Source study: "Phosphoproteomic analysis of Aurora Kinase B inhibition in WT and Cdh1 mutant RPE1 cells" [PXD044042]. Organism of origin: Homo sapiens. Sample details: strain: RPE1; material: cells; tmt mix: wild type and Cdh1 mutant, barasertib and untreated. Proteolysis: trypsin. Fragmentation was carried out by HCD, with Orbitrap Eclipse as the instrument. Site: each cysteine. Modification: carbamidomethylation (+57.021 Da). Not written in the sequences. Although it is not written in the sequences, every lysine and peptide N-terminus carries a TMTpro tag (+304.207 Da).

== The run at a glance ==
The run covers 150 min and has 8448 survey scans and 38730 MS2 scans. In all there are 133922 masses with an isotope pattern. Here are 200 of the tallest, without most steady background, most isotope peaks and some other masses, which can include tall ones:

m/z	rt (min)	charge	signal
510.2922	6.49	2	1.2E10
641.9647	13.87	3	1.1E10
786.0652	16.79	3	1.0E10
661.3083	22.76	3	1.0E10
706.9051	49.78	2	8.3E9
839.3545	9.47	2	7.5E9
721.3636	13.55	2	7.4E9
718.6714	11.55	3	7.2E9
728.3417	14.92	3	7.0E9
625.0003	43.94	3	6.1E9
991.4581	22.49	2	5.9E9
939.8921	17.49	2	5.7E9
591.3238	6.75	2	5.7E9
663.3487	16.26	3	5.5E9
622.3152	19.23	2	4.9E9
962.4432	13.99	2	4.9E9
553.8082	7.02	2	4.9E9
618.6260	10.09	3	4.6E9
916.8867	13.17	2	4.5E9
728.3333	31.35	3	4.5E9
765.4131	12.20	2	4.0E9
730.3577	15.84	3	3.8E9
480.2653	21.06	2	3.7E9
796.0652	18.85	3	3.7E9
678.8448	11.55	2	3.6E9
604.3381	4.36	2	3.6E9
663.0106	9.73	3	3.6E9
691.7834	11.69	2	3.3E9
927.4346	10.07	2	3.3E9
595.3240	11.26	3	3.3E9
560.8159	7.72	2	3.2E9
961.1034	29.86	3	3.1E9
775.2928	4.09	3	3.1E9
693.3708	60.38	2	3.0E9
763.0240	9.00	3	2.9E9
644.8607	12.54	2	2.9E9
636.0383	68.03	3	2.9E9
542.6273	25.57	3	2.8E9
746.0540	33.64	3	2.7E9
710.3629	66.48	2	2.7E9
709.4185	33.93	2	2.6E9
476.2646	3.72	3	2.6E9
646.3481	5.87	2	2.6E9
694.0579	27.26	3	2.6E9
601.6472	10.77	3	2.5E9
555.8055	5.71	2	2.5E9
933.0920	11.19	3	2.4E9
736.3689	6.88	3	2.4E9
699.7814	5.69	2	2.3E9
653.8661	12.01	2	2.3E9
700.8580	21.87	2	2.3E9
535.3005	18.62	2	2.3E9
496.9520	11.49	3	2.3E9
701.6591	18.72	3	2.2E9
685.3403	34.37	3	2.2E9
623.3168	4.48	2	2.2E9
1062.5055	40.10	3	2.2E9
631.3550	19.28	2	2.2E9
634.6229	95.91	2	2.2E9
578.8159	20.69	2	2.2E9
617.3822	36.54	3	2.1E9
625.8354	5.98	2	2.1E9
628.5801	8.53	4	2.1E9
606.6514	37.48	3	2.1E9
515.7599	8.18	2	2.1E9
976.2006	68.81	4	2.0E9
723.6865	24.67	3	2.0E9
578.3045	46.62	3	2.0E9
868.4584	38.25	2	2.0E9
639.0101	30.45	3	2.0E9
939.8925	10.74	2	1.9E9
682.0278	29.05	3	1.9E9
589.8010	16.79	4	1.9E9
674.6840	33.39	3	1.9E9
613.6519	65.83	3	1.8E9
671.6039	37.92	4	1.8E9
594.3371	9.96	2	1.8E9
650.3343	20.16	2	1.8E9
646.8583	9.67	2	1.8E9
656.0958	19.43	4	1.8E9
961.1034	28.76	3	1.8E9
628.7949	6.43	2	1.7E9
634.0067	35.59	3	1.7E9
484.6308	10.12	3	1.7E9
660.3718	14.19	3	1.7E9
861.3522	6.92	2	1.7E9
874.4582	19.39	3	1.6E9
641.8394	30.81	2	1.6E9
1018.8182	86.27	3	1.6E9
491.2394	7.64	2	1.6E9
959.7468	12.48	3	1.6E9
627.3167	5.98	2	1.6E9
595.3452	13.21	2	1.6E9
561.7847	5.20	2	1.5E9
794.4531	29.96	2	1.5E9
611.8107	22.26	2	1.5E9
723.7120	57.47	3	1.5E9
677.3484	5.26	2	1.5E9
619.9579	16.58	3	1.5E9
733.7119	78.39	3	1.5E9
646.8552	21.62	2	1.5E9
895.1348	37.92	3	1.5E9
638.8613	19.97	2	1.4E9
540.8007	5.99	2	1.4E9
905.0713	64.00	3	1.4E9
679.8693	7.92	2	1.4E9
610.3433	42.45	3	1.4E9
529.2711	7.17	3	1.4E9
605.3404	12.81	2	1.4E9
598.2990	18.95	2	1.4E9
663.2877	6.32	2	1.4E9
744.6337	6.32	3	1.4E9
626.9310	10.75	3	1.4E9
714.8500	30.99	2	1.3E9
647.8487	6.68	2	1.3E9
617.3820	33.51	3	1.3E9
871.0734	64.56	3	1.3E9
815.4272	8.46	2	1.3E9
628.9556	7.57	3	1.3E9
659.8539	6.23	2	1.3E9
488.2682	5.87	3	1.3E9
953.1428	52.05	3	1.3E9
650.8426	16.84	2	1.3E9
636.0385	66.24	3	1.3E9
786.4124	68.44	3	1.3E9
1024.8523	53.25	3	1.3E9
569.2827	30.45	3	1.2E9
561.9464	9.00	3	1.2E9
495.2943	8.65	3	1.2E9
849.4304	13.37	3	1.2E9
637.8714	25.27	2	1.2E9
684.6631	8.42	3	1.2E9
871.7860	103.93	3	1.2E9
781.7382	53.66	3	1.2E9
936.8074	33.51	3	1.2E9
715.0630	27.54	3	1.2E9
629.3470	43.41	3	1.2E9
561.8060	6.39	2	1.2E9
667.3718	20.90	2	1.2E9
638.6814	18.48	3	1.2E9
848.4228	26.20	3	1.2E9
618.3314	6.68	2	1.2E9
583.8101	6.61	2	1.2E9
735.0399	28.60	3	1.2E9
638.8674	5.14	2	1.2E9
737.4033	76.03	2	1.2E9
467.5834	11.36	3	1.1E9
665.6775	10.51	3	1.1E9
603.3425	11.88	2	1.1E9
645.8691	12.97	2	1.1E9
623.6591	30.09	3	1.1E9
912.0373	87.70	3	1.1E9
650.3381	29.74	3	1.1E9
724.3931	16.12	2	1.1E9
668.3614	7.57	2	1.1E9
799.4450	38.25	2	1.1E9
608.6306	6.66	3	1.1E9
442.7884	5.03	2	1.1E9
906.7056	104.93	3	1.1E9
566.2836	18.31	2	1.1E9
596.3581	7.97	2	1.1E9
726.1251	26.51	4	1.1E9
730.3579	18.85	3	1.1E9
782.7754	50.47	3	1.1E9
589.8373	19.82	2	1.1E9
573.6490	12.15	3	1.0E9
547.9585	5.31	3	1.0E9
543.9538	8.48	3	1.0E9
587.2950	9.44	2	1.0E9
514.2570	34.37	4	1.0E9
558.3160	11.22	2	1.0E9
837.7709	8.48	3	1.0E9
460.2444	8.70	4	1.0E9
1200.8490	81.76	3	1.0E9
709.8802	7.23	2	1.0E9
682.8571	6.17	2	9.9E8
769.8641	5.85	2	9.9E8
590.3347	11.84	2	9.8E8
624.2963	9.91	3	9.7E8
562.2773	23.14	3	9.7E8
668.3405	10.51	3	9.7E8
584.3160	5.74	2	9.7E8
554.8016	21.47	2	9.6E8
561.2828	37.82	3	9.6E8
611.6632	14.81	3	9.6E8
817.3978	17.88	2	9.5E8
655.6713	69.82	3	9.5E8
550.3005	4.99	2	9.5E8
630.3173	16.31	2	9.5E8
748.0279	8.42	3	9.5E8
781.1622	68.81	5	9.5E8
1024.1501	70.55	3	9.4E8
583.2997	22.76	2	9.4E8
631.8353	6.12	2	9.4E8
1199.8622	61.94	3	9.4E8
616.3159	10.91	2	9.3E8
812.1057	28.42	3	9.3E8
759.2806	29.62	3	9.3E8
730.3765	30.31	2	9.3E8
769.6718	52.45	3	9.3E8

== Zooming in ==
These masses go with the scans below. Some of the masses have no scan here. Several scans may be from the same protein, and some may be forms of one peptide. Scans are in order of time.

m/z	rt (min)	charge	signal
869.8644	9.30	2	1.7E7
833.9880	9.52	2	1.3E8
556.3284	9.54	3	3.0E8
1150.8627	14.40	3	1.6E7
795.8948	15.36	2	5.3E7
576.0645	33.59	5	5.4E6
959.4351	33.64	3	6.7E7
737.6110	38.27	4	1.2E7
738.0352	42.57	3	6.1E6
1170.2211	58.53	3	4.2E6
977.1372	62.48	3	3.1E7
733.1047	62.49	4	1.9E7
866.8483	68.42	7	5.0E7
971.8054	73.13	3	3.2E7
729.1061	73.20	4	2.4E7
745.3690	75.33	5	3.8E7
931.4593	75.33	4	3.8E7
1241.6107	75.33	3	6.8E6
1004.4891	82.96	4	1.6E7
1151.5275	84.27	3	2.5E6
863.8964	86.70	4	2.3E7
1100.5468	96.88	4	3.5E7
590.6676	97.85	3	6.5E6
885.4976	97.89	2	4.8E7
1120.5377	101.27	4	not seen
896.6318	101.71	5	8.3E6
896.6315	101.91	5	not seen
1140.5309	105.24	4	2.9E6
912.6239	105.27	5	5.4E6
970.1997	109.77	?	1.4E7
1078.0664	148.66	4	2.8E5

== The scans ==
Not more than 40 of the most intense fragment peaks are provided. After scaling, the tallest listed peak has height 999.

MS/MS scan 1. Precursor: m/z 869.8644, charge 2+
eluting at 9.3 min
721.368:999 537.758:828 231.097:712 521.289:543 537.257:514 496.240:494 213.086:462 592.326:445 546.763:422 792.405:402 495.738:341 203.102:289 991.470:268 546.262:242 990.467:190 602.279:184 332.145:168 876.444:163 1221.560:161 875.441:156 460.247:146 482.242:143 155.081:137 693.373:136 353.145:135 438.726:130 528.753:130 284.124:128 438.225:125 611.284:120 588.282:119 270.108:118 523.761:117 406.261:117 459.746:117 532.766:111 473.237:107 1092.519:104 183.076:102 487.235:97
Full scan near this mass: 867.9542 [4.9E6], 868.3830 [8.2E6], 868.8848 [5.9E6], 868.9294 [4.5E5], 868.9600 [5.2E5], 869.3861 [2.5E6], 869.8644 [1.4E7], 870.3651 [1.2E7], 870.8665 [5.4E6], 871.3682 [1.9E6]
Call: TDAEAT[+79.9663]DTEATET
Reliability: 98%
Source protein: Small ribosomal subunit protein bS16m (MRPS16, Q9Y3D3)
Annotated peaks:
231.097	y2-H2O
332.145	y3-H2O
406.261	b1
521.289	b2
592.326	b3
693.373	a4
721.368	b4
792.405	b5
875.441	b6-H3PO4
876.444	b6-H3PO4 iso1
990.467	b7-H3PO4

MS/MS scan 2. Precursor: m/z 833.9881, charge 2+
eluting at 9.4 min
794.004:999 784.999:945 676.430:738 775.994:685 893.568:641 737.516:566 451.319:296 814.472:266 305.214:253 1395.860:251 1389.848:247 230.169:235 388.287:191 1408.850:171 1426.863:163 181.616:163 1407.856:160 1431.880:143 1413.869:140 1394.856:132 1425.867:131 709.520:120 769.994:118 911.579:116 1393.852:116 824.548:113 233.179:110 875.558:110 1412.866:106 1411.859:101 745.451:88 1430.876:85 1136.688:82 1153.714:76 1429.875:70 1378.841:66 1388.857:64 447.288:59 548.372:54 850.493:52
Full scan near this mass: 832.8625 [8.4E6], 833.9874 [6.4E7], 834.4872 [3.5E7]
Call: KSS[+79.9663]AGPK
Reliability: 99%
Source protein: Apoptosis inhibitor 5 (API5, Q9BZZ5)
Annotated peaks:
305.214	intact tag
451.319	y1
548.372	y2
676.430	y4
709.520	a1
737.516	b1
745.451	y5-H3PO4
784.999	prec-H3PO4^2
824.548	b2
893.568	b3-H3PO4

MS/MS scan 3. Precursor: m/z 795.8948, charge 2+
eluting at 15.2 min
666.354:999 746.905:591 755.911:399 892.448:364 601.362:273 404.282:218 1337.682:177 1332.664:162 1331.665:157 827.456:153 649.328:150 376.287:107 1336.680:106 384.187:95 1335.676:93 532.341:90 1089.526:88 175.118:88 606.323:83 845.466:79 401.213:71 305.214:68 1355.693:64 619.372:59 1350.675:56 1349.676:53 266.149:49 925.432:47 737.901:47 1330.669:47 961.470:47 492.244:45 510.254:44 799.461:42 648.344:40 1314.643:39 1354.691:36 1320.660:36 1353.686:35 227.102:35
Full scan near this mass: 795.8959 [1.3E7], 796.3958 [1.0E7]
Call: VQS[+79.9663]PEPPAPER
Reliability: 99%
Source protein: Protein scribble homolog (SCRIB, Q14160)
Annotated peaks:
175.118	y1
227.102	internal PE
266.149	internal PPA
305.214	intact tag
376.287	a1
384.187	y3-NH3
401.213	y3
404.282	b1
492.244	internal PEPPA
532.341	b2
601.362	b3-H3PO4
648.344	y6-H2O
649.328	y6-NH3
666.354	y6
746.905	prec-H3PO4^2
827.456	b5-H3PO4
892.448	y8
925.432	b5
961.470	y9-H3PO4
1089.526	y10-H3PO4

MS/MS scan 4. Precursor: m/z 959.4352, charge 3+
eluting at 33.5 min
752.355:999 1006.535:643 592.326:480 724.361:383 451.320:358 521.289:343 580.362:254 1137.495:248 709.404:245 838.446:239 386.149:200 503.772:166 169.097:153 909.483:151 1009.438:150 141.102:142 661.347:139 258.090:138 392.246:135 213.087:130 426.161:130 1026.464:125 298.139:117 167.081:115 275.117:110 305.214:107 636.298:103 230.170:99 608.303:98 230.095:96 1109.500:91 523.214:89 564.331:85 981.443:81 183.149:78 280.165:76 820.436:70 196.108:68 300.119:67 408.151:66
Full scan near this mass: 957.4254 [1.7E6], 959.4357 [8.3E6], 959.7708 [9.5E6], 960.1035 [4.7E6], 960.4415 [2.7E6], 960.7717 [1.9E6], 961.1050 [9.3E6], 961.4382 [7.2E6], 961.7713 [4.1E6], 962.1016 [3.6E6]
Call: SEACPCQPDSGS[+79.9663]PLPAEEEK
Reliability: 80%
Could also be: SEACPCQPDS[+79.9663]GSPLPAEEEK (20%)
Source protein: Protein scribble homolog (SCRIB, Q14160)
Annotated peaks, assuming the first:
141.102	internal PA-CO
169.097	internal PA
213.087	internal PD
230.095	internal CP-CO
258.090	internal CP
298.139	internal PAE
300.119	internal PDS
305.214	intact tag
386.149	internal PCQ
392.246	b1
451.320	y1
503.772	y6^2
521.289	b2
564.331	a3
580.362	y2
592.326	b3
709.404	y3
724.361	a4
752.355	b4
820.436	y4-H2O
838.446	y4
909.483	y5
981.443	a6
1006.535	y6
1009.438	b6
1109.500	a7
1137.495	b7

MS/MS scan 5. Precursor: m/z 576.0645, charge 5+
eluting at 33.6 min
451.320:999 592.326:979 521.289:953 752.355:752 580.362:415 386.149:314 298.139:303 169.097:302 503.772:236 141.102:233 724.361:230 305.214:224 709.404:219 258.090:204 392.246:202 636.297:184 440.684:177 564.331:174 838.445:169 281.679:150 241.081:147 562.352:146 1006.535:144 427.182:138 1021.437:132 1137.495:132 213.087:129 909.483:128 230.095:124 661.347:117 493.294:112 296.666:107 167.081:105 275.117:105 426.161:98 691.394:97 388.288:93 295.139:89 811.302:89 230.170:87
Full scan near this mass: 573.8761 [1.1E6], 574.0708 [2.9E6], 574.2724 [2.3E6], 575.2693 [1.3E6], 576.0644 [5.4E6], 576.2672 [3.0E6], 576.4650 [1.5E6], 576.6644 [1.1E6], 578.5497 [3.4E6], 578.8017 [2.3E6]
Call: SEACPCQPDSGS[+79.9663]PLPAEEEK
Reliability: 80%
Could also be: SEACPCQPDS[+79.9663]GSPLPAEEEK (20%)
Source protein: Protein scribble homolog (SCRIB, Q14160)
Annotated peaks, assuming the first:
141.102	internal PA-CO
169.097	internal PA
213.087	internal PD
230.095	internal CP-CO
258.090	internal CP
281.679	y2-H2O^2
298.139	internal PAE
305.214	intact tag
386.149	internal PCQ
392.246	b1
427.182	internal PAEE
451.320	y1
493.294	a2
503.772	y6^2
521.289	b2
562.352	y2-H2O
564.331	a3
580.362	y2
592.326	b3
691.394	y3-H2O
709.404	y3
724.361	a4
752.355	b4
838.445	y4
909.483	y5
1006.535	y6
1137.495	b7

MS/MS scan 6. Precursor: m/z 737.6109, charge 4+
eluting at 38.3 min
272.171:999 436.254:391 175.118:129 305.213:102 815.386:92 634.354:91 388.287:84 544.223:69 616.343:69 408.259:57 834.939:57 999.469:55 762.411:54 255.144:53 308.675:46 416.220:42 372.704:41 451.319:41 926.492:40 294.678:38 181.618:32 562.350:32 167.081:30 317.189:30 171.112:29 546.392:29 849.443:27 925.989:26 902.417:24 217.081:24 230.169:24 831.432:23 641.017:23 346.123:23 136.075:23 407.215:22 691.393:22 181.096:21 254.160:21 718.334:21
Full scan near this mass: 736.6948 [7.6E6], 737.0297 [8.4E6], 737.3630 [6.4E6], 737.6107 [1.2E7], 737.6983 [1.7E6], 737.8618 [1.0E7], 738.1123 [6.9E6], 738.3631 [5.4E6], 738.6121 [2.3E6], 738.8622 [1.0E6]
Call: MPTQSEEEKLS[+79.9663]PSPTTEDPR
Reliability: 98%
Source protein: Metastasis-associated protein MTA3 (MTA3, Q9BTC8)
Annotated peaks:
175.118	y1
217.081	internal SE
254.160	y2-H2O
255.144	y2-NH3
272.171	y2
305.213	intact tag
346.123	internal SEE
408.259	a1
436.254	b1
544.223	internal PTTED
546.392	internal KL
562.350	internal EK
616.343	b3-H2O
634.354	b3
691.393	internal EEK
718.334	y6
762.411	b4
815.386	y7
831.432	b5-H2O
834.939	b9^2
849.443	b5
902.417	y8
925.989	b11-H3PO4^2
926.492	b11-H3PO4^2 iso1
999.469	y9

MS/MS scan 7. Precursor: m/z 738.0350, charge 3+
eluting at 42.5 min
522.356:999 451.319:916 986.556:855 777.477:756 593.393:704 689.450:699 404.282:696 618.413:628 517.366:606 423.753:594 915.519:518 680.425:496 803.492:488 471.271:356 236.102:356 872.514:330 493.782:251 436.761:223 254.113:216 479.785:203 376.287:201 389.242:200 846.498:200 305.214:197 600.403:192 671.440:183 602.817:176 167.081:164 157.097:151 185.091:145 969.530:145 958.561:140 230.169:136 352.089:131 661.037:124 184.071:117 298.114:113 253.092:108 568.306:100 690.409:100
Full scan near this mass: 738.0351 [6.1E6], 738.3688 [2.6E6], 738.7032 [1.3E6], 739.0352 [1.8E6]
Call: VLTANS[+79.9663]NPSS[+79.9663]PSAAK
Reliability: 95%
Source protein: MRG/MORF4L-binding protein (MRGBP, Q9NV56)
Annotated peaks:
157.097	internal PS-CO
167.081	internal PS-H2O
185.091	internal PS
305.214	intact tag
352.089	internal PSS[+79.9663]
376.287	a1
389.242	y5^2
404.282	b1
423.753	y6-H3PO4^2
451.319	y1
517.366	b2
522.356	y2
593.393	y3
600.403	b3-H2O
618.413	b3
671.440	b4-H2O
680.425	y4
689.450	b4
777.477	y5
803.492	b5
846.498	y6-H3PO4
872.514	b6-H3PO4
986.556	b7-H3PO4

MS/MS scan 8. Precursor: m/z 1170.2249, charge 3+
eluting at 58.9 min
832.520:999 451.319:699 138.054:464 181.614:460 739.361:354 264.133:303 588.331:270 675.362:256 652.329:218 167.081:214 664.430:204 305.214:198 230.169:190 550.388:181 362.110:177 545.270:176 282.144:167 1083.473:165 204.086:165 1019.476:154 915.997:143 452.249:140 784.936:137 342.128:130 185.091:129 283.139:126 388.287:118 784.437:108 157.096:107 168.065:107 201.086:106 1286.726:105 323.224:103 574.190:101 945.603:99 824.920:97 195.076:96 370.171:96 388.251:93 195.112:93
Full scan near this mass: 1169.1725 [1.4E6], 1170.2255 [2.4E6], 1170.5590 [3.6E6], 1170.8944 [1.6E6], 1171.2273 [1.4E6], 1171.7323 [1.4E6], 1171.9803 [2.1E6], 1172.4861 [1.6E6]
Call: M[+15.9949]AESPCSPSGQQPPS[+79.9663]PPSPDELPANVK
Reliability: 75%
Could also be: M[+15.9949]AESPCSPSGQQPPSPPS[+79.9663]PDELPANVK (5%); M[+15.9949]AESPCSPS[+79.9663]GQQPPSPPSPDELPANVK (5%)
Source protein: Protein scribble homolog (SCRIB, Q14160)
Annotated peaks, assuming the first:
157.096	internal SP-CO
167.081	internal SP-H2O
185.091	internal SP
195.112	internal PP
201.086	internal AE
264.133	internal PPS-H2O
282.144	internal PPS
283.139	internal PAN
305.214	intact tag
342.128	internal PDE
362.110	internal PPS[+79.9663]
370.171	internal PSGQ
451.319	y1
452.249	b1
550.388	y2
588.331	b3-CH4SO
652.329	b3
664.430	y3
675.362	b4-CH4SO
739.361	b4
784.437	y12^2
784.936	y12^2 iso1
832.520	y5
915.997	y15-H3PO4^2
945.603	y6
1019.476	b7-CH4SO
1083.473	b7
1286.726	y9

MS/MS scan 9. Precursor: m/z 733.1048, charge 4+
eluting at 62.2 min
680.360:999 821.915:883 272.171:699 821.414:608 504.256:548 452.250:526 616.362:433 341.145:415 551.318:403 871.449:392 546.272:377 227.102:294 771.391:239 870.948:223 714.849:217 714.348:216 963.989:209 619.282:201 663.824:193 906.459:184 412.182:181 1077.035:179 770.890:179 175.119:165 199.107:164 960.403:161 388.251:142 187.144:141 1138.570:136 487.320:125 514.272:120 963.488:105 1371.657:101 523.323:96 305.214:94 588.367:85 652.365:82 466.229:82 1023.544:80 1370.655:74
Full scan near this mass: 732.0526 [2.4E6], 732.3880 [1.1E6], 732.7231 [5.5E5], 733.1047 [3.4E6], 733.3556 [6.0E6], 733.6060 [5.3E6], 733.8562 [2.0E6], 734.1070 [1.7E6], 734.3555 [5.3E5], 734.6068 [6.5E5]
Call: M[+15.9949]VEPENAVTITPLRPEDDYS[+79.9663]PR
Reliability: 99%
Source protein: Protein scribble homolog (SCRIB, Q14160)
Annotated peaks:
175.119	y1
199.107	internal TP
227.102	internal EP
272.171	y2
305.214	intact tag
341.145	internal PEN
412.182	internal PENA
452.250	b1
487.320	b2-CH4SO
504.256	y4-H3PO4
523.323	a2
551.318	b2
616.362	b3-CH4SO
619.282	y5-H3PO4
652.365	a3
663.824	y11-H3PO4^2
680.360	b3
714.348	y12-H3PO4^2
714.849	y12-H3PO4^2 iso1
770.890	y13-H3PO4^2
771.391	y13-H3PO4^2 iso1
821.414	y14-H3PO4^2
821.915	y14-H3PO4^2 iso1
870.948	y15-H3PO4^2
871.449	y15-H3PO4^2 iso1
906.459	b5
960.403	y8-H3PO4
963.488	y17-H3PO4^2
963.989	y17-H3PO4^2 iso1

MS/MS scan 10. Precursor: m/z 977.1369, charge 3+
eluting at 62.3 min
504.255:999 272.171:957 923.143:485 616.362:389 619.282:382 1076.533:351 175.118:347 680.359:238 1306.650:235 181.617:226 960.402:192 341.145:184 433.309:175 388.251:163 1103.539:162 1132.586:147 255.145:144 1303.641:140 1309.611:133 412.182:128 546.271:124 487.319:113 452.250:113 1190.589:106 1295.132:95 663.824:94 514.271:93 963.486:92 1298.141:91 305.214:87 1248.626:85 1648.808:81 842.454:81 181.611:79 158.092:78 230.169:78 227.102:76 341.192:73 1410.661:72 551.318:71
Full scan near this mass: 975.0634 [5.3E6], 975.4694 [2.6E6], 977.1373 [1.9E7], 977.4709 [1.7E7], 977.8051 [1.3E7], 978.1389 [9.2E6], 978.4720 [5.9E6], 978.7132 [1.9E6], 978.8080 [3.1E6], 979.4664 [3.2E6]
Same neutral mass as scan 9, at another charge and at about the same time. Shared peaks include scan 9's b1, b2, b3, y1 and y2.
Call: M[+15.9949]VEPENAVTITPLRPEDDYS[+79.9663]PR
Reliability: 99%
Source protein: Protein scribble homolog (SCRIB, Q14160)
Annotated peaks:
158.092	y1-NH3
175.118	y1
227.102	internal EP
255.145	y2-NH3
272.171	y2
305.214	intact tag
341.145	internal PEN
341.192	y3-H3PO4
412.182	internal PENA
452.250	b1
487.319	b2-CH4SO
504.255	y4-H3PO4
551.318	b2
616.362	b3-CH4SO
619.282	y5-H3PO4
663.824	y11-H3PO4^2
680.359	b3
842.454	b5-CH4SO
960.402	y8-H3PO4
963.486	y17-H3PO4^2
1076.533	y19-H3PO4^2

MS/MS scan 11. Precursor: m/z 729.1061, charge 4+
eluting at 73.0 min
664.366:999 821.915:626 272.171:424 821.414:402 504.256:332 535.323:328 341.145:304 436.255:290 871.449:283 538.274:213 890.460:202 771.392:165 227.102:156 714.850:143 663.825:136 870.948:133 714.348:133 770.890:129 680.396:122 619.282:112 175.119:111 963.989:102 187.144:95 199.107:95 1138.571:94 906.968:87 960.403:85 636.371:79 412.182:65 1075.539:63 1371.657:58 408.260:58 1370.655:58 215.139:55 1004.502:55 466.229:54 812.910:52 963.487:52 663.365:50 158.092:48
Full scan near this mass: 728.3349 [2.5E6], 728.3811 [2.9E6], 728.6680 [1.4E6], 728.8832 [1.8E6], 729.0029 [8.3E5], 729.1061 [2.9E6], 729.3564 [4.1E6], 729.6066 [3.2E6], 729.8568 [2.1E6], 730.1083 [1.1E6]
Compared with scan 10, this peptide measures about 15.99 Da lighter. Recurring here: that scan's y1 and y2. Shifted by that mass: scan 10's b1 to 436.255, b2 to 535.323, b3 to 664.366.
Call: MVEPENAVTITPLRPEDDYS[+79.9663]PR
Reliability: 99%
Source protein: Protein scribble homolog (SCRIB, Q14160)
Annotated peaks:
158.092	y1-NH3
175.119	y1
187.144	internal TI-CO
199.107	internal TP
215.139	internal TI
227.102	internal EP
272.171	y2
341.145	internal PEN
408.260	a1
412.182	internal PENA
436.255	b1
504.256	y4-H3PO4
535.323	b2
619.282	y5-H3PO4
636.371	a3
663.825	y11-H3PO4^2
664.366	b3
714.348	y12-H3PO4^2
714.850	y12-H3PO4^2 iso1
770.890	y13-H3PO4^2
771.392	y13-H3PO4^2 iso1
821.414	y14-H3PO4^2
821.915	y14-H3PO4^2 iso1
870.948	y15-H3PO4^2
890.460	b5
960.403	y8-H3PO4
963.487	y17-H3PO4^2
963.989	y17-H3PO4^2 iso1
1004.502	b6
1075.539	b7

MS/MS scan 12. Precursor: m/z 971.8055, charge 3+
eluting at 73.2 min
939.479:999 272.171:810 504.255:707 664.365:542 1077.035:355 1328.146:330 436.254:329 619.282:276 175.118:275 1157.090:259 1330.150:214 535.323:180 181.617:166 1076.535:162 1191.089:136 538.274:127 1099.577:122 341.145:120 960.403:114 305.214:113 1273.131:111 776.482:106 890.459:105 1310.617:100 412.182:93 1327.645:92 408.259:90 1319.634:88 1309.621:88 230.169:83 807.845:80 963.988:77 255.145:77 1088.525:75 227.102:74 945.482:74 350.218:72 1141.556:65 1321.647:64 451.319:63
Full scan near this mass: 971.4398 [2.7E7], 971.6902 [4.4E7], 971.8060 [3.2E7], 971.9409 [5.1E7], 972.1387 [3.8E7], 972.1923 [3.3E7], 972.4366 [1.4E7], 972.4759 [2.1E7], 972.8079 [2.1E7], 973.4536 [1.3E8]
The same neutral mass as scan 11, in a different charge state and at about the same time. The peaks in common include that scan's b1, b2, b3, b5, y1 and y2.
Call: MVEPENAVTITPLRPEDDYS[+79.9663]PR
Reliability: 90%
Source protein: Protein scribble homolog (SCRIB, Q14160)
Annotated peaks:
175.118	y1
227.102	internal EP
255.145	y2-NH3
272.171	y2
305.214	intact tag
341.145	internal PEN
408.259	a1
412.182	internal PENA
436.254	b1
504.255	y4-H3PO4
535.323	b2
619.282	y5-H3PO4
664.365	b3
890.459	b5
960.403	y8-H3PO4
1076.535	y19-H3PO4^2
1077.035	y19-H3PO4^2 iso1

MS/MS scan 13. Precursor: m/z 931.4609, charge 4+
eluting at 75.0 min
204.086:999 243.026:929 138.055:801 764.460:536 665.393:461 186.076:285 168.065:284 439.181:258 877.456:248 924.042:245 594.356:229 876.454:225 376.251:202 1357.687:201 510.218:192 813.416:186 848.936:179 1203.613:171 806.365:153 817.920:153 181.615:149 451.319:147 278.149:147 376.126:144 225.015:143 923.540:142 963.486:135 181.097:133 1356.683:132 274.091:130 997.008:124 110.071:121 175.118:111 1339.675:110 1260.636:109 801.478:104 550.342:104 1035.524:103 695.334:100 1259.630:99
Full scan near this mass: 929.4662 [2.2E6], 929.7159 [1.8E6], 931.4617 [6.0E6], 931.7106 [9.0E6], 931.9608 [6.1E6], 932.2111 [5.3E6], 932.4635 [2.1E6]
Call: AFAAVPTS[+79.9663]HPPEDAPAQPPTPGPAASPEQLSFR
Reliability: 55%
Could also be: AFAAVPT[+79.9663]SHPPEDAPAQPPTPGPAASPEQLSFR (25%); AFAAVPTSHPPEDAPAQPPT[+79.9663]PGPAASPEQLSFR (10%)
Source protein: Protein scribble homolog (SCRIB, Q14160)
Annotated peaks, assuming the first:
110.071	imm H
175.118	y1
376.251	b1
439.181	internal PPED
510.218	internal PPEDA
594.356	b3
665.393	b4
764.460	b5
876.454	y7
877.456	y7 iso1
963.486	y8
1259.630	y12
1260.636	b23-H3PO4^2
1356.683	y13
1357.687	y13 iso1

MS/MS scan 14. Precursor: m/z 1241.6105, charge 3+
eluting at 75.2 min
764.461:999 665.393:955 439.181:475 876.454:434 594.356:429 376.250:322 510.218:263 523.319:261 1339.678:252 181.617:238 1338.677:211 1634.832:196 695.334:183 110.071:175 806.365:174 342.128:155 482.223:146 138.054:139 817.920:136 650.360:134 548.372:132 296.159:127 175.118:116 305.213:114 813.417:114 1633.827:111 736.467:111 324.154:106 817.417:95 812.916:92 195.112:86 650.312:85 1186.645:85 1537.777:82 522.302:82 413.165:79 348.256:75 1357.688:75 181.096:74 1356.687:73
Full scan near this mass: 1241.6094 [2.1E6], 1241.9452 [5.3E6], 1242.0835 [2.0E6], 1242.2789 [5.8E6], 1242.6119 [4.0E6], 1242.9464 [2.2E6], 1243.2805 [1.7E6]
Call: AFAAVPTSHPPEDAPAQPPTPGPAAS[+79.9663]PEQLSFR
Reliability: 50%
Could also be: AFAAVPTSHPPEDAPAQPPT[+79.9663]PGPAASPEQLSFR (40%)
Source protein: Protein scribble homolog (SCRIB, Q14160)
Annotated peaks, assuming the first:
110.071	imm H
175.118	y1
195.112	internal PP
296.159	internal PPT
305.213	intact tag
324.154	internal PPE
342.128	internal PED
348.256	a1
376.250	b1
413.165	internal PEDA
439.181	internal PPED
510.218	internal PPEDA
522.302	y4
523.319	b2
594.356	b3
650.360	y5
665.393	b4
736.467	a5
764.461	b5
812.916	b13^2
813.417	b13^2 iso1
817.417	y16-H3PO4^2
817.920	y16-H3PO4^2 iso1
876.454	y7
1186.645	b9
1338.677	y13-H3PO4
1339.678	y13-H3PO4 iso1
1633.827	y16-H3PO4
1634.832	y16-H3PO4 iso1

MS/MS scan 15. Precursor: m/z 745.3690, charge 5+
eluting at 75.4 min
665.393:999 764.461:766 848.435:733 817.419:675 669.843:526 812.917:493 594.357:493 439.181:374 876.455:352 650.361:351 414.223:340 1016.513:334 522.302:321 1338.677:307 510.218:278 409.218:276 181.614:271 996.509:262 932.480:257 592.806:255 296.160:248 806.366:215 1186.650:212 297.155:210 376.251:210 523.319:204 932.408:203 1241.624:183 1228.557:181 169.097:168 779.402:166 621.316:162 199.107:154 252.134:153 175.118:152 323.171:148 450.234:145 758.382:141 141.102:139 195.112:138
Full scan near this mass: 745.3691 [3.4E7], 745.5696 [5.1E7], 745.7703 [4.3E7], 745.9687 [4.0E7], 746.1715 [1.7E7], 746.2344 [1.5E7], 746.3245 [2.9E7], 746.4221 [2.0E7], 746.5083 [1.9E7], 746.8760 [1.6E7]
Call: AFAAVPTSHPPEDAPAQPPTPGPAAS[+79.9663]PEQLSFR
Reliability: 99%
Source protein: Protein scribble homolog (SCRIB, Q14160)
Annotated peaks:
141.102	internal AP-CO
169.097	internal AP
175.118	y1
195.112	internal PP
199.107	internal PT
252.134	internal PGP
296.160	internal PPT
297.155	internal PAQ
323.171	internal QPP
376.251	b1
409.218	y3
439.181	internal PPED
450.234	internal PPTPG
510.218	internal PPEDA
522.302	y4
523.319	b2
592.806	y11-H3PO4^2
594.357	b3
621.316	y12-H3PO4^2
650.361	y5
665.393	b4
669.843	y13-H3PO4^2
764.461	b5
779.402	y6
812.917	b13^2
817.419	y16-H3PO4^2
848.435	b14^2
876.455	y7
932.480	b16^2
996.509	b17^2
1016.513	y9-H3PO4
1186.650	b9
1241.624	y12-H3PO4
1338.677	y13-H3PO4

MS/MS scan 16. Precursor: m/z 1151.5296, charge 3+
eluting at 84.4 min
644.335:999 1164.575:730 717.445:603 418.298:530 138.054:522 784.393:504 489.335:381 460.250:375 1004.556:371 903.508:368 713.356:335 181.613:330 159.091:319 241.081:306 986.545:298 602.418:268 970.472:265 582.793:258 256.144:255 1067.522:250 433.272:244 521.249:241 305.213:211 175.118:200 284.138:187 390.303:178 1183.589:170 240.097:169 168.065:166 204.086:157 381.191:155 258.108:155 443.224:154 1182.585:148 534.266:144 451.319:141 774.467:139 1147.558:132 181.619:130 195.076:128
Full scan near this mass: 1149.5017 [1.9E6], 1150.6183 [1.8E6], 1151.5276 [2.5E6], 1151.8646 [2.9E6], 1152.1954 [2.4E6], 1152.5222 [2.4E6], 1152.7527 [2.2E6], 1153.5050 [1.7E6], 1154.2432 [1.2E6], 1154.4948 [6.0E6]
Call: LALDGETLGEEEQEDEQPPWAS[+79.9663]PSPTSR
Reliability: 98%
Source protein: Protein scribble homolog (SCRIB, Q14160)
Annotated peaks:
159.091	imm W
175.118	y1
240.097	internal EQ-H2O
256.144	internal PW-CO
258.108	internal EQ
284.138	internal PW
305.213	intact tag
381.191	internal PPW
390.303	a1
418.298	b1
443.224	y4-NH3
460.250	y4
489.335	b2
534.266	y10-H3PO4^2
582.793	y11-H3PO4^2
602.418	b3
644.335	y6
713.356	y7-H3PO4
717.445	b4
774.467	b5
784.393	y8-H3PO4
903.508	b6
970.472	y9-H3PO4
986.545	b7-H2O
1004.556	b7
1067.522	y10-H3PO4
1164.575	y11-H3PO4

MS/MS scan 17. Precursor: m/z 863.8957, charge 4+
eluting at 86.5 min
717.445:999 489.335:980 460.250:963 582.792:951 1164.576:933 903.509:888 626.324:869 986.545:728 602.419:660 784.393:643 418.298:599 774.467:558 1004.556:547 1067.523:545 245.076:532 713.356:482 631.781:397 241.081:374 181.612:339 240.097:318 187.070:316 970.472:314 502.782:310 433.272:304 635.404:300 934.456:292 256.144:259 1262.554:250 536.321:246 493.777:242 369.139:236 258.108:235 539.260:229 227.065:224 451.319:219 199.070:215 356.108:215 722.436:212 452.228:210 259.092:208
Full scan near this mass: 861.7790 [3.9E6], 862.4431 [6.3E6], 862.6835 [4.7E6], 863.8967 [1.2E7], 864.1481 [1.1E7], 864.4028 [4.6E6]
Same neutral mass as scan 16, at another charge, but 2 min later. A modification may sit on another residue here, which would move the fragments between the two sites. Shared peaks include that scan's b1, b2, b3, b4, b5, b6, b7 and y4.
Call: LALDGETLGEEEQEDEQPPWASPS[+79.9663]PTSR
Reliability: 95%
Source protein: Protein scribble homolog (SCRIB, Q14160)
Annotated peaks:
187.070	internal GE
227.065	internal ED-H2O
240.097	internal EQ-H2O
241.081	internal EE-H2O
245.076	internal ED
258.108	internal EQ
259.092	internal EE
418.298	b1
452.228	internal PPWA
460.250	y4
489.335	b2
539.260	internal PPWAS
582.792	y11-H3PO4^2
602.419	b3
626.324	y6-H3PO4
631.781	y11^2
713.356	y7-H3PO4
717.445	b4
774.467	b5
784.393	y8-H3PO4
903.509	b6
970.472	y9-H3PO4
986.545	b7-H2O
1004.556	b7
1067.523	y10-H3PO4
1164.576	y11-H3PO4
1262.554	y11

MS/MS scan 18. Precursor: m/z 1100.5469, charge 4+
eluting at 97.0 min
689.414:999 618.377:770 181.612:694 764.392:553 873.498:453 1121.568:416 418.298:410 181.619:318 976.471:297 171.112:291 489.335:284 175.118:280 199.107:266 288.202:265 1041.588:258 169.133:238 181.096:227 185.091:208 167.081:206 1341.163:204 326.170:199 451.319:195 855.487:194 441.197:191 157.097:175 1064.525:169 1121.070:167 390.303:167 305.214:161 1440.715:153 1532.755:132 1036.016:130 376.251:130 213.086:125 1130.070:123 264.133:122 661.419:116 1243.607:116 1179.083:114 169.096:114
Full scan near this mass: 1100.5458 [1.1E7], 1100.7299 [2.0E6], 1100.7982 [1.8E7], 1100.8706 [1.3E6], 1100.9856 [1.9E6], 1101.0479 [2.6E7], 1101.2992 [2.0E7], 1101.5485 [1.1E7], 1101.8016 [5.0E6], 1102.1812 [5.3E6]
Call: LAEAPSPAPTPSPTPVEDLGPQTSTSPGRLS[+79.9663]PDFAEELR
Reliability: 30%
Could also be: LAEAPSPAPTPS[+79.9663]PTPVEDLGPQTSTSPGRLSPDFAEELR (15%); LAEAPSPAPTPSPTPVEDLGPQTSTS[+79.9663]PGRLSPDFAEELR (10%); LAEAPSPAPT[+79.9663]PSPTPVEDLGPQTSTSPGRLSPDFAEELR (10%)
Source protein: a variant or close relative of Protein scribble homolog (SCRIB, Q14160), if the peptide is right
Annotated peaks, assuming the first:
157.097	internal PS-CO
167.081	internal PS-H2O
169.096	internal AP
171.112	internal LG
175.118	y1
181.096	internal PT-H2O
185.091	internal PS
199.107	internal PT
213.086	internal PD
288.202	y2
305.214	intact tag
326.170	internal PVE
390.303	a1
418.298	b1
441.197	internal PVED
489.335	b2
618.377	b3
661.419	a4
689.414	b4
764.392	y6
855.487	b6-H2O
873.498	b6
976.471	y8
1041.588	b8

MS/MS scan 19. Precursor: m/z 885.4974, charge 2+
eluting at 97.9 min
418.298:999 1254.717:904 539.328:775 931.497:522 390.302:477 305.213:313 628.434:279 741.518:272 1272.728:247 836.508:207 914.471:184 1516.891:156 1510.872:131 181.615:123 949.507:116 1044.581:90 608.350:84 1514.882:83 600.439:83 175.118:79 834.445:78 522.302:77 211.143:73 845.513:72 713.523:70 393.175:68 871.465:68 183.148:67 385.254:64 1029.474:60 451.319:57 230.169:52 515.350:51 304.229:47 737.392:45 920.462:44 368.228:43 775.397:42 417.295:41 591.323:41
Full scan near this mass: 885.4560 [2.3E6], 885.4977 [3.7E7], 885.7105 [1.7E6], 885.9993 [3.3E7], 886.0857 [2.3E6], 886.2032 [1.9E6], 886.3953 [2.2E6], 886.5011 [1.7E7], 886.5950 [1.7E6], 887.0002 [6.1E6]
Call: LPLLPPES[+79.9663]PGPLR
Reliability: 99%
Source protein: Protein scribble homolog (SCRIB, Q14160)
Annotated peaks:
175.118	y1
183.148	internal PL-CO
211.143	internal PL
305.213	intact tag
368.228	y3-NH3
385.254	y3
390.302	a1
418.298	b1
515.350	b2
522.302	y5-NH3
539.328	y5
600.439	a3
608.350	y6-H3PO4
628.434	b3
713.523	a4
737.392	y7-H3PO4
741.518	b4
834.445	y8-H3PO4
836.508	prec-H3PO4^2
931.497	y9-H3PO4
1029.474	y9
1044.581	y10-H3PO4
1254.717	y12-H3PO4

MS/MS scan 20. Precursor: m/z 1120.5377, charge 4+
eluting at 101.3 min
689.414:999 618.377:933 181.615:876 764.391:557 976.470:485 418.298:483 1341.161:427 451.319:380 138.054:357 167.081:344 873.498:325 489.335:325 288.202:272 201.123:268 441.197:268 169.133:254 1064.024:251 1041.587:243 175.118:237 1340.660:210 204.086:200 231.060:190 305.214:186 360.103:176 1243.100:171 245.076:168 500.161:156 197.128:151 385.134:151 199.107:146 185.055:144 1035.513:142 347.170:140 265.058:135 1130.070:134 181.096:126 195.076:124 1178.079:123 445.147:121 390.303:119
Call: LAEAPSPAPTPS[+79.9663]PTPVEDLGPQTSTSPGRLS[+79.9663]PDFAEELR
Reliability: 25%
Could also be: LAEAPSPAPT[+79.9663]PSPTPVEDLGPQTSTSPGRLS[+79.9663]PDFAEELR (15%); LAEAPSPAPTPSPT[+79.9663]PVEDLGPQTSTSPGRLS[+79.9663]PDFAEELR (10%); LAEAPSPAPTPS[+79.9663]PTPVEDLGPQTSTS[+79.9663]PGRLSPDFAEELR (10%)
Source protein: a variant or close relative of Protein scribble homolog (SCRIB, Q14160), if the peptide is right
Annotated peaks, assuming the first:
169.133	internal PV-CO
175.118	y1
181.096	internal PT-H2O
197.128	internal PV
199.107	internal PT
245.076	internal ED
265.058	internal PS[+79.9663]
288.202	y2
305.214	intact tag
390.303	a1
418.298	b1
441.197	internal PVED
489.335	b2
618.377	b3
689.414	b4
764.391	y6
873.498	b6
976.470	y8
1035.513	y19-H3PO4^2
1041.587	b8
1064.024	y20-H3PO4^2
1178.079	y22-H3PO4^2
1340.660	y25-H3PO4^2
1341.161	y25-H3PO4^2 iso1

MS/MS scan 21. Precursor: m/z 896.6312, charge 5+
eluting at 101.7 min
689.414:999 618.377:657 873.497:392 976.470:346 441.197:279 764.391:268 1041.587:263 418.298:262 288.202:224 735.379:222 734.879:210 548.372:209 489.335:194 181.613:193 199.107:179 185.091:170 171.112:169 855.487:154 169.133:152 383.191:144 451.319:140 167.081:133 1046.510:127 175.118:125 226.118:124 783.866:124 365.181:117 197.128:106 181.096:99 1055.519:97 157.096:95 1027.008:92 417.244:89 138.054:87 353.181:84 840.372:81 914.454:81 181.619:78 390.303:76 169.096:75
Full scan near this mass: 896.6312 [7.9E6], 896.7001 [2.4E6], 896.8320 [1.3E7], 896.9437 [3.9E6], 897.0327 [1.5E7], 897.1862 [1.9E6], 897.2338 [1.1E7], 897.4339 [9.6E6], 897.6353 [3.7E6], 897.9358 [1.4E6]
Call: LAEAPSPAPTPSPTPVEDLGPQTSTS[+79.9663]PGRLS[+79.9663]PDFAEELR
Reliability: 25%
Could also be: LAEAPSPAPTPS[+79.9663]PTPVEDLGPQTSTSPGRLS[+79.9663]PDFAEELR (25%); LAEAPSPAPT[+79.9663]PSPTPVEDLGPQTSTSPGRLS[+79.9663]PDFAEELR (20%); LAEAPSPAPTPSPT[+79.9663]PVEDLGPQTSTSPGRLS[+79.9663]PDFAEELR (10%)
Source protein: a variant or close relative of Protein scribble homolog (SCRIB, Q14160), if the peptide is right
Annotated peaks, assuming the first:
157.096	internal PS-CO
167.081	internal PS-H2O
169.096	internal AP
169.133	internal PV-CO
171.112	internal LG
175.118	y1
181.096	internal PT-H2O
185.091	internal PS
197.128	internal PV
199.107	internal PT
226.118	internal PQ
288.202	y2
353.181	internal APSP
383.191	internal PTPS
390.303	a1
417.244	y3
418.298	b1
441.197	internal PVED
489.335	b2
618.377	b3
689.414	b4
734.879	y13-H3PO4^2
735.379	y13-H3PO4^2 iso1
764.391	y6
783.866	y13^2
855.487	b6-H2O
873.497	b6
976.470	y8
1041.587	b8

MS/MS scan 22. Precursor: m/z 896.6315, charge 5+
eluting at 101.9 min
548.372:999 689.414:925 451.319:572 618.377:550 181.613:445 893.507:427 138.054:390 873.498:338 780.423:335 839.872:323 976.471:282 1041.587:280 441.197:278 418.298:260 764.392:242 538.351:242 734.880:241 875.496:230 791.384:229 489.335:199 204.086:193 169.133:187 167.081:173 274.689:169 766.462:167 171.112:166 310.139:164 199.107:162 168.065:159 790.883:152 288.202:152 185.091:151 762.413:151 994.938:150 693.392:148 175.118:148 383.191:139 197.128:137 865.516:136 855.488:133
Call: LAEAPSPAPTPS[+79.9663]PTPVEDLGPQTSTSPGRLS[+79.9663]PDFAEELR
Reliability: 25%
Could also be: LAEAPSPAPT[+79.9663]PSPTPVEDLGPQTSTSPGRLS[+79.9663]PDFAEELR (20%); LAEAPSPAPTPSPTPVEDLGPQTSTS[+79.9663]PGRLS[+79.9663]PDFAEELR (15%); LAEAPSPAPTPSPT[+79.9663]PVEDLGPQTSTSPGRLS[+79.9663]PDFAEELR (15%)
Source protein: a variant or close relative of Protein scribble homolog (SCRIB, Q14160), if the peptide is right
Annotated peaks, assuming the first:
175.118	y1
288.202	y2
383.191	internal DLGP
418.298	b1
441.197	internal PVED
489.335	b2
618.377	b3
689.414	b4
734.880	y13-H3PO4^2
764.392	y6
855.488	b6-H2O
873.498	b6
976.471	y8
1041.587	b8

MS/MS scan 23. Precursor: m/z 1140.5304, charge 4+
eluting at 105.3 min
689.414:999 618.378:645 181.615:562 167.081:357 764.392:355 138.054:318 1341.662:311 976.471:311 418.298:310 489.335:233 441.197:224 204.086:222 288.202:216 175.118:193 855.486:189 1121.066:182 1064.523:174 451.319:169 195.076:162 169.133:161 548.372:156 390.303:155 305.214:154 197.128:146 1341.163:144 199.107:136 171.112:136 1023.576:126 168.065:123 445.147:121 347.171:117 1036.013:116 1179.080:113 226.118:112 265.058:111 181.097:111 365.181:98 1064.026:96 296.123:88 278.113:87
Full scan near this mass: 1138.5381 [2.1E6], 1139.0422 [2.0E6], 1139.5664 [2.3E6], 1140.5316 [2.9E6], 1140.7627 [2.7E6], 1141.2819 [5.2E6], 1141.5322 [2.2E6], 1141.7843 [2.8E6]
Call: LAEAPS[+79.9663]PAPTPS[+79.9663]PTPVEDLGPQTSTSPGRLS[+79.9663]PDFAEELR
Reliability: 25%
Could also be: LAEAPS[+79.9663]PAPT[+79.9663]PSPTPVEDLGPQTSTSPGRLS[+79.9663]PDFAEELR (15%); LAEAPS[+79.9663]PAPTPSPT[+79.9663]PVEDLGPQTSTSPGRLS[+79.9663]PDFAEELR (15%); LAEAPS[+79.9663]PAPTPS[+79.9663]PTPVEDLGPQTSTS[+79.9663]PGRLSPDFAEELR (10%)
Source protein: a variant or close relative of Protein scribble homolog (SCRIB, Q14160), if the peptide is right
Annotated peaks, assuming the first:
169.133	internal PV-CO
171.112	internal LG
175.118	y1
181.097	internal PT-H2O
197.128	internal PV
199.107	internal PT
226.118	internal PQ
265.058	internal PS[+79.9663]
288.202	y2
305.214	intact tag
390.303	a1
418.298	b1
441.197	internal PVED
489.335	b2
618.378	b3
689.414	b4
764.392	y6
855.486	b6-H3PO4
976.471	y8
1023.576	b8-H3PO4
1064.026	y20-H3PO4^2
1064.523	y20-H3PO4^2 iso1

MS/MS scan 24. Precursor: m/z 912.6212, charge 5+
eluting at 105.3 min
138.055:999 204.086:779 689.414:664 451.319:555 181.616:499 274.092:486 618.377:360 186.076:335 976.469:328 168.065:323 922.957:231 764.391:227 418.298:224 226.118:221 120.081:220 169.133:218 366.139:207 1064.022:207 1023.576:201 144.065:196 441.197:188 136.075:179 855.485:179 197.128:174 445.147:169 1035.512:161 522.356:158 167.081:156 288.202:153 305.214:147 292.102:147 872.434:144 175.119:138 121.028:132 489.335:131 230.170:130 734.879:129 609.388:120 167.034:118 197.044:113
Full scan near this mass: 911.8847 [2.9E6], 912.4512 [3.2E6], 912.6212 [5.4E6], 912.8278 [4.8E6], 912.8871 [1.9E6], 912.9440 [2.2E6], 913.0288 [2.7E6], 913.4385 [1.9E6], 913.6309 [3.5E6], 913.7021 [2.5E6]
Call: LAEAPS[+79.9663]PAPTPS[+79.9663]PTPVEDLGPQTSTSPGRLS[+79.9663]PDFAEELR
Reliability: 35%
Could also be: LAEAPS[+79.9663]PAPT[+79.9663]PSPTPVEDLGPQTSTSPGRLS[+79.9663]PDFAEELR (25%); LAEAPS[+79.9663]PAPTPSPT[+79.9663]PVEDLGPQTSTSPGRLS[+79.9663]PDFAEELR (20%)
Source protein: a variant or close relative of Protein scribble homolog (SCRIB, Q14160)
Annotated peaks, assuming the first:
120.081	imm F
175.119	y1
288.202	y2
305.214	intact tag
418.298	b1
441.197	internal PVED
489.335	b2
618.377	b3
689.414	b4
734.879	y13-H3PO4^2
764.391	y6
855.485	b6-H3PO4
872.434	y16-H3PO4^2
922.957	y17-H3PO4^2
976.469	y8
1023.576	b8-H3PO4
1035.512	y19-H3PO4^2
1064.022	y20-H3PO4^2

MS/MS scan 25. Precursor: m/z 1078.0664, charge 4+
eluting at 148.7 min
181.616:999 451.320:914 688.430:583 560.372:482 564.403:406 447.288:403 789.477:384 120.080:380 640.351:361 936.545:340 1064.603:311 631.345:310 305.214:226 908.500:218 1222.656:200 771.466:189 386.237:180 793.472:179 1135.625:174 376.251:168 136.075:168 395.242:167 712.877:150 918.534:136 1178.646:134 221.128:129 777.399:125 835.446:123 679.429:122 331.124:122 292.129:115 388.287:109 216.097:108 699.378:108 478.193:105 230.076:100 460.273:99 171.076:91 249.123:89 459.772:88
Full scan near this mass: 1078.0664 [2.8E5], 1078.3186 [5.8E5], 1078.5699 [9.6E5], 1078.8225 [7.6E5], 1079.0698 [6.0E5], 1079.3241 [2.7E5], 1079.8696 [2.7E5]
Call: AAIQTFQNTYQVLAVTFNDTSDQIISGGIDNDIK
Reliability: 90%
Source protein: U5 small nuclear ribonucleoprotein 40 kDa protein (SNRNP40, Q96DI7)
Annotated peaks:
120.080	imm F
136.075	imm Y
216.097	internal NT
221.128	internal TF-CO
230.076	internal ND
249.123	internal TF
292.129	internal YQ
305.214	intact tag
331.124	internal NDT
376.251	b1
447.288	b2
451.320	y1
478.193	internal TFND
560.372	b3
564.403	y2
679.429	y3
688.430	b4
771.466	b5-H2O
789.477	b5
793.472	y4
908.500	y5
918.534	b6-H2O
936.545	b6
1064.603	b7
1135.625	y8
1178.646	b8
1222.656	y9

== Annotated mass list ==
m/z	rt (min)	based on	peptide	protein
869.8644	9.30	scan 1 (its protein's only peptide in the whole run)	TDAEAT[+79.9663]DTEATET	MRPS16 (rests on one peptide)
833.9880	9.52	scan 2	KSS[+79.9663]AGPK	API5
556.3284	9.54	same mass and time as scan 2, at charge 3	KSS[+79.9663]AGPK	API5
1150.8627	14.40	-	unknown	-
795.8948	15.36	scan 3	VQS[+79.9663]PEPPAPER	SCRIB
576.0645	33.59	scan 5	SEACPCQPDSGS[+79.9663]PLPAEEEK (site uncertain)	SCRIB
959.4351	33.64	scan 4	SEACPCQPDSGS[+79.9663]PLPAEEEK (site uncertain)	SCRIB
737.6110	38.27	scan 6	MPTQSEEEKLS[+79.9663]PSPTTEDPR	MTA3
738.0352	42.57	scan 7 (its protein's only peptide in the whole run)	VLTANS[+79.9663]NPSS[+79.9663]PSAAK	MRGBP (rests on one peptide)
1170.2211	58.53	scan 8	M[+15.9949]AESPCSPSGQQPPS[+79.9663]PPSPDELPANVK (site uncertain)	SCRIB
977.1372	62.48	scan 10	M[+15.9949]VEPENAVTITPLRPEDDYS[+79.9663]PR	SCRIB
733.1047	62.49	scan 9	M[+15.9949]VEPENAVTITPLRPEDDYS[+79.9663]PR	SCRIB
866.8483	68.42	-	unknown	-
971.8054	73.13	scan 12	MVEPENAVTITPLRPEDDYS[+79.9663]PR	SCRIB
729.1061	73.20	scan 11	MVEPENAVTITPLRPEDDYS[+79.9663]PR	SCRIB
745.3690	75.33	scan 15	AFAAVPTSHPPEDAPAQPPTPGPAAS[+79.9663]PEQLSFR	SCRIB
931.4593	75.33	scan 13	AFAAVPTS[+79.9663]HPPEDAPAQPPTPGPAASPEQLSFR (site uncertain)	SCRIB
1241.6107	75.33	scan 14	AFAAVPTSHPPEDAPAQPPTPGPAAS[+79.9663]PEQLSFR (site uncertain)	SCRIB
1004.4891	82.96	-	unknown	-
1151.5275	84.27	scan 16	LALDGETLGEEEQEDEQPPWAS[+79.9663]PSPTSR	SCRIB
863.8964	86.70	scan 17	LALDGETLGEEEQEDEQPPWASPS[+79.9663]PTSR	SCRIB
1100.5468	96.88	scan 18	LAEAPSPAPTPSPTPVEDLGPQTSTSPGRLS[+79.9663]PDFAEELR (only a guess)	a variant or close relative of SCRIB, if the peptide is right
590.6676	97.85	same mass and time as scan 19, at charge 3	LPLLPPES[+79.9663]PGPLR	SCRIB
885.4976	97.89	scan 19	LPLLPPES[+79.9663]PGPLR	SCRIB
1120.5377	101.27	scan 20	LAEAPSPAPTPS[+79.9663]PTPVEDLGPQTSTSPGRLS[+79.9663]PDFAEELR (only a guess)	a variant or close relative of SCRIB, if the peptide is right
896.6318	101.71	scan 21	LAEAPSPAPTPSPTPVEDLGPQTSTS[+79.9663]PGRLS[+79.9663]PDFAEELR (only a guess)	a variant or close relative of SCRIB, if the peptide is right
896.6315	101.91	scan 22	LAEAPSPAPTPS[+79.9663]PTPVEDLGPQTSTSPGRLS[+79.9663]PDFAEELR (only a guess)	a variant or close relative of SCRIB, if the peptide is right
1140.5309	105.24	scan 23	LAEAPS[+79.9663]PAPTPS[+79.9663]PTPVEDLGPQTSTSPGRLS[+79.9663]PDFAEELR (only a guess)	a variant or close relative of SCRIB, if the peptide is right
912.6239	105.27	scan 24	LAEAPS[+79.9663]PAPTPS[+79.9663]PTPVEDLGPQTSTSPGRLS[+79.9663]PDFAEELR (site uncertain)	a variant or close relative of SCRIB
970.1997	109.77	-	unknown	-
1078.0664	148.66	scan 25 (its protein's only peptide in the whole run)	AAIQTFQNTYQVLAVTFNDTSDQIISGGIDNDIK	SNRNP40 (rests on one peptide)

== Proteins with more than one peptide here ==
- Scans 3, 4, 5, 8, 9, 10, 11, 12, 13, 14, 15, 16, 17, 19 and 24: 8 peptides of Protein scribble homolog (SCRIB, Q14160) or of its close relatives. Scans 18, 20, 21, 22 and 23 may belong here too.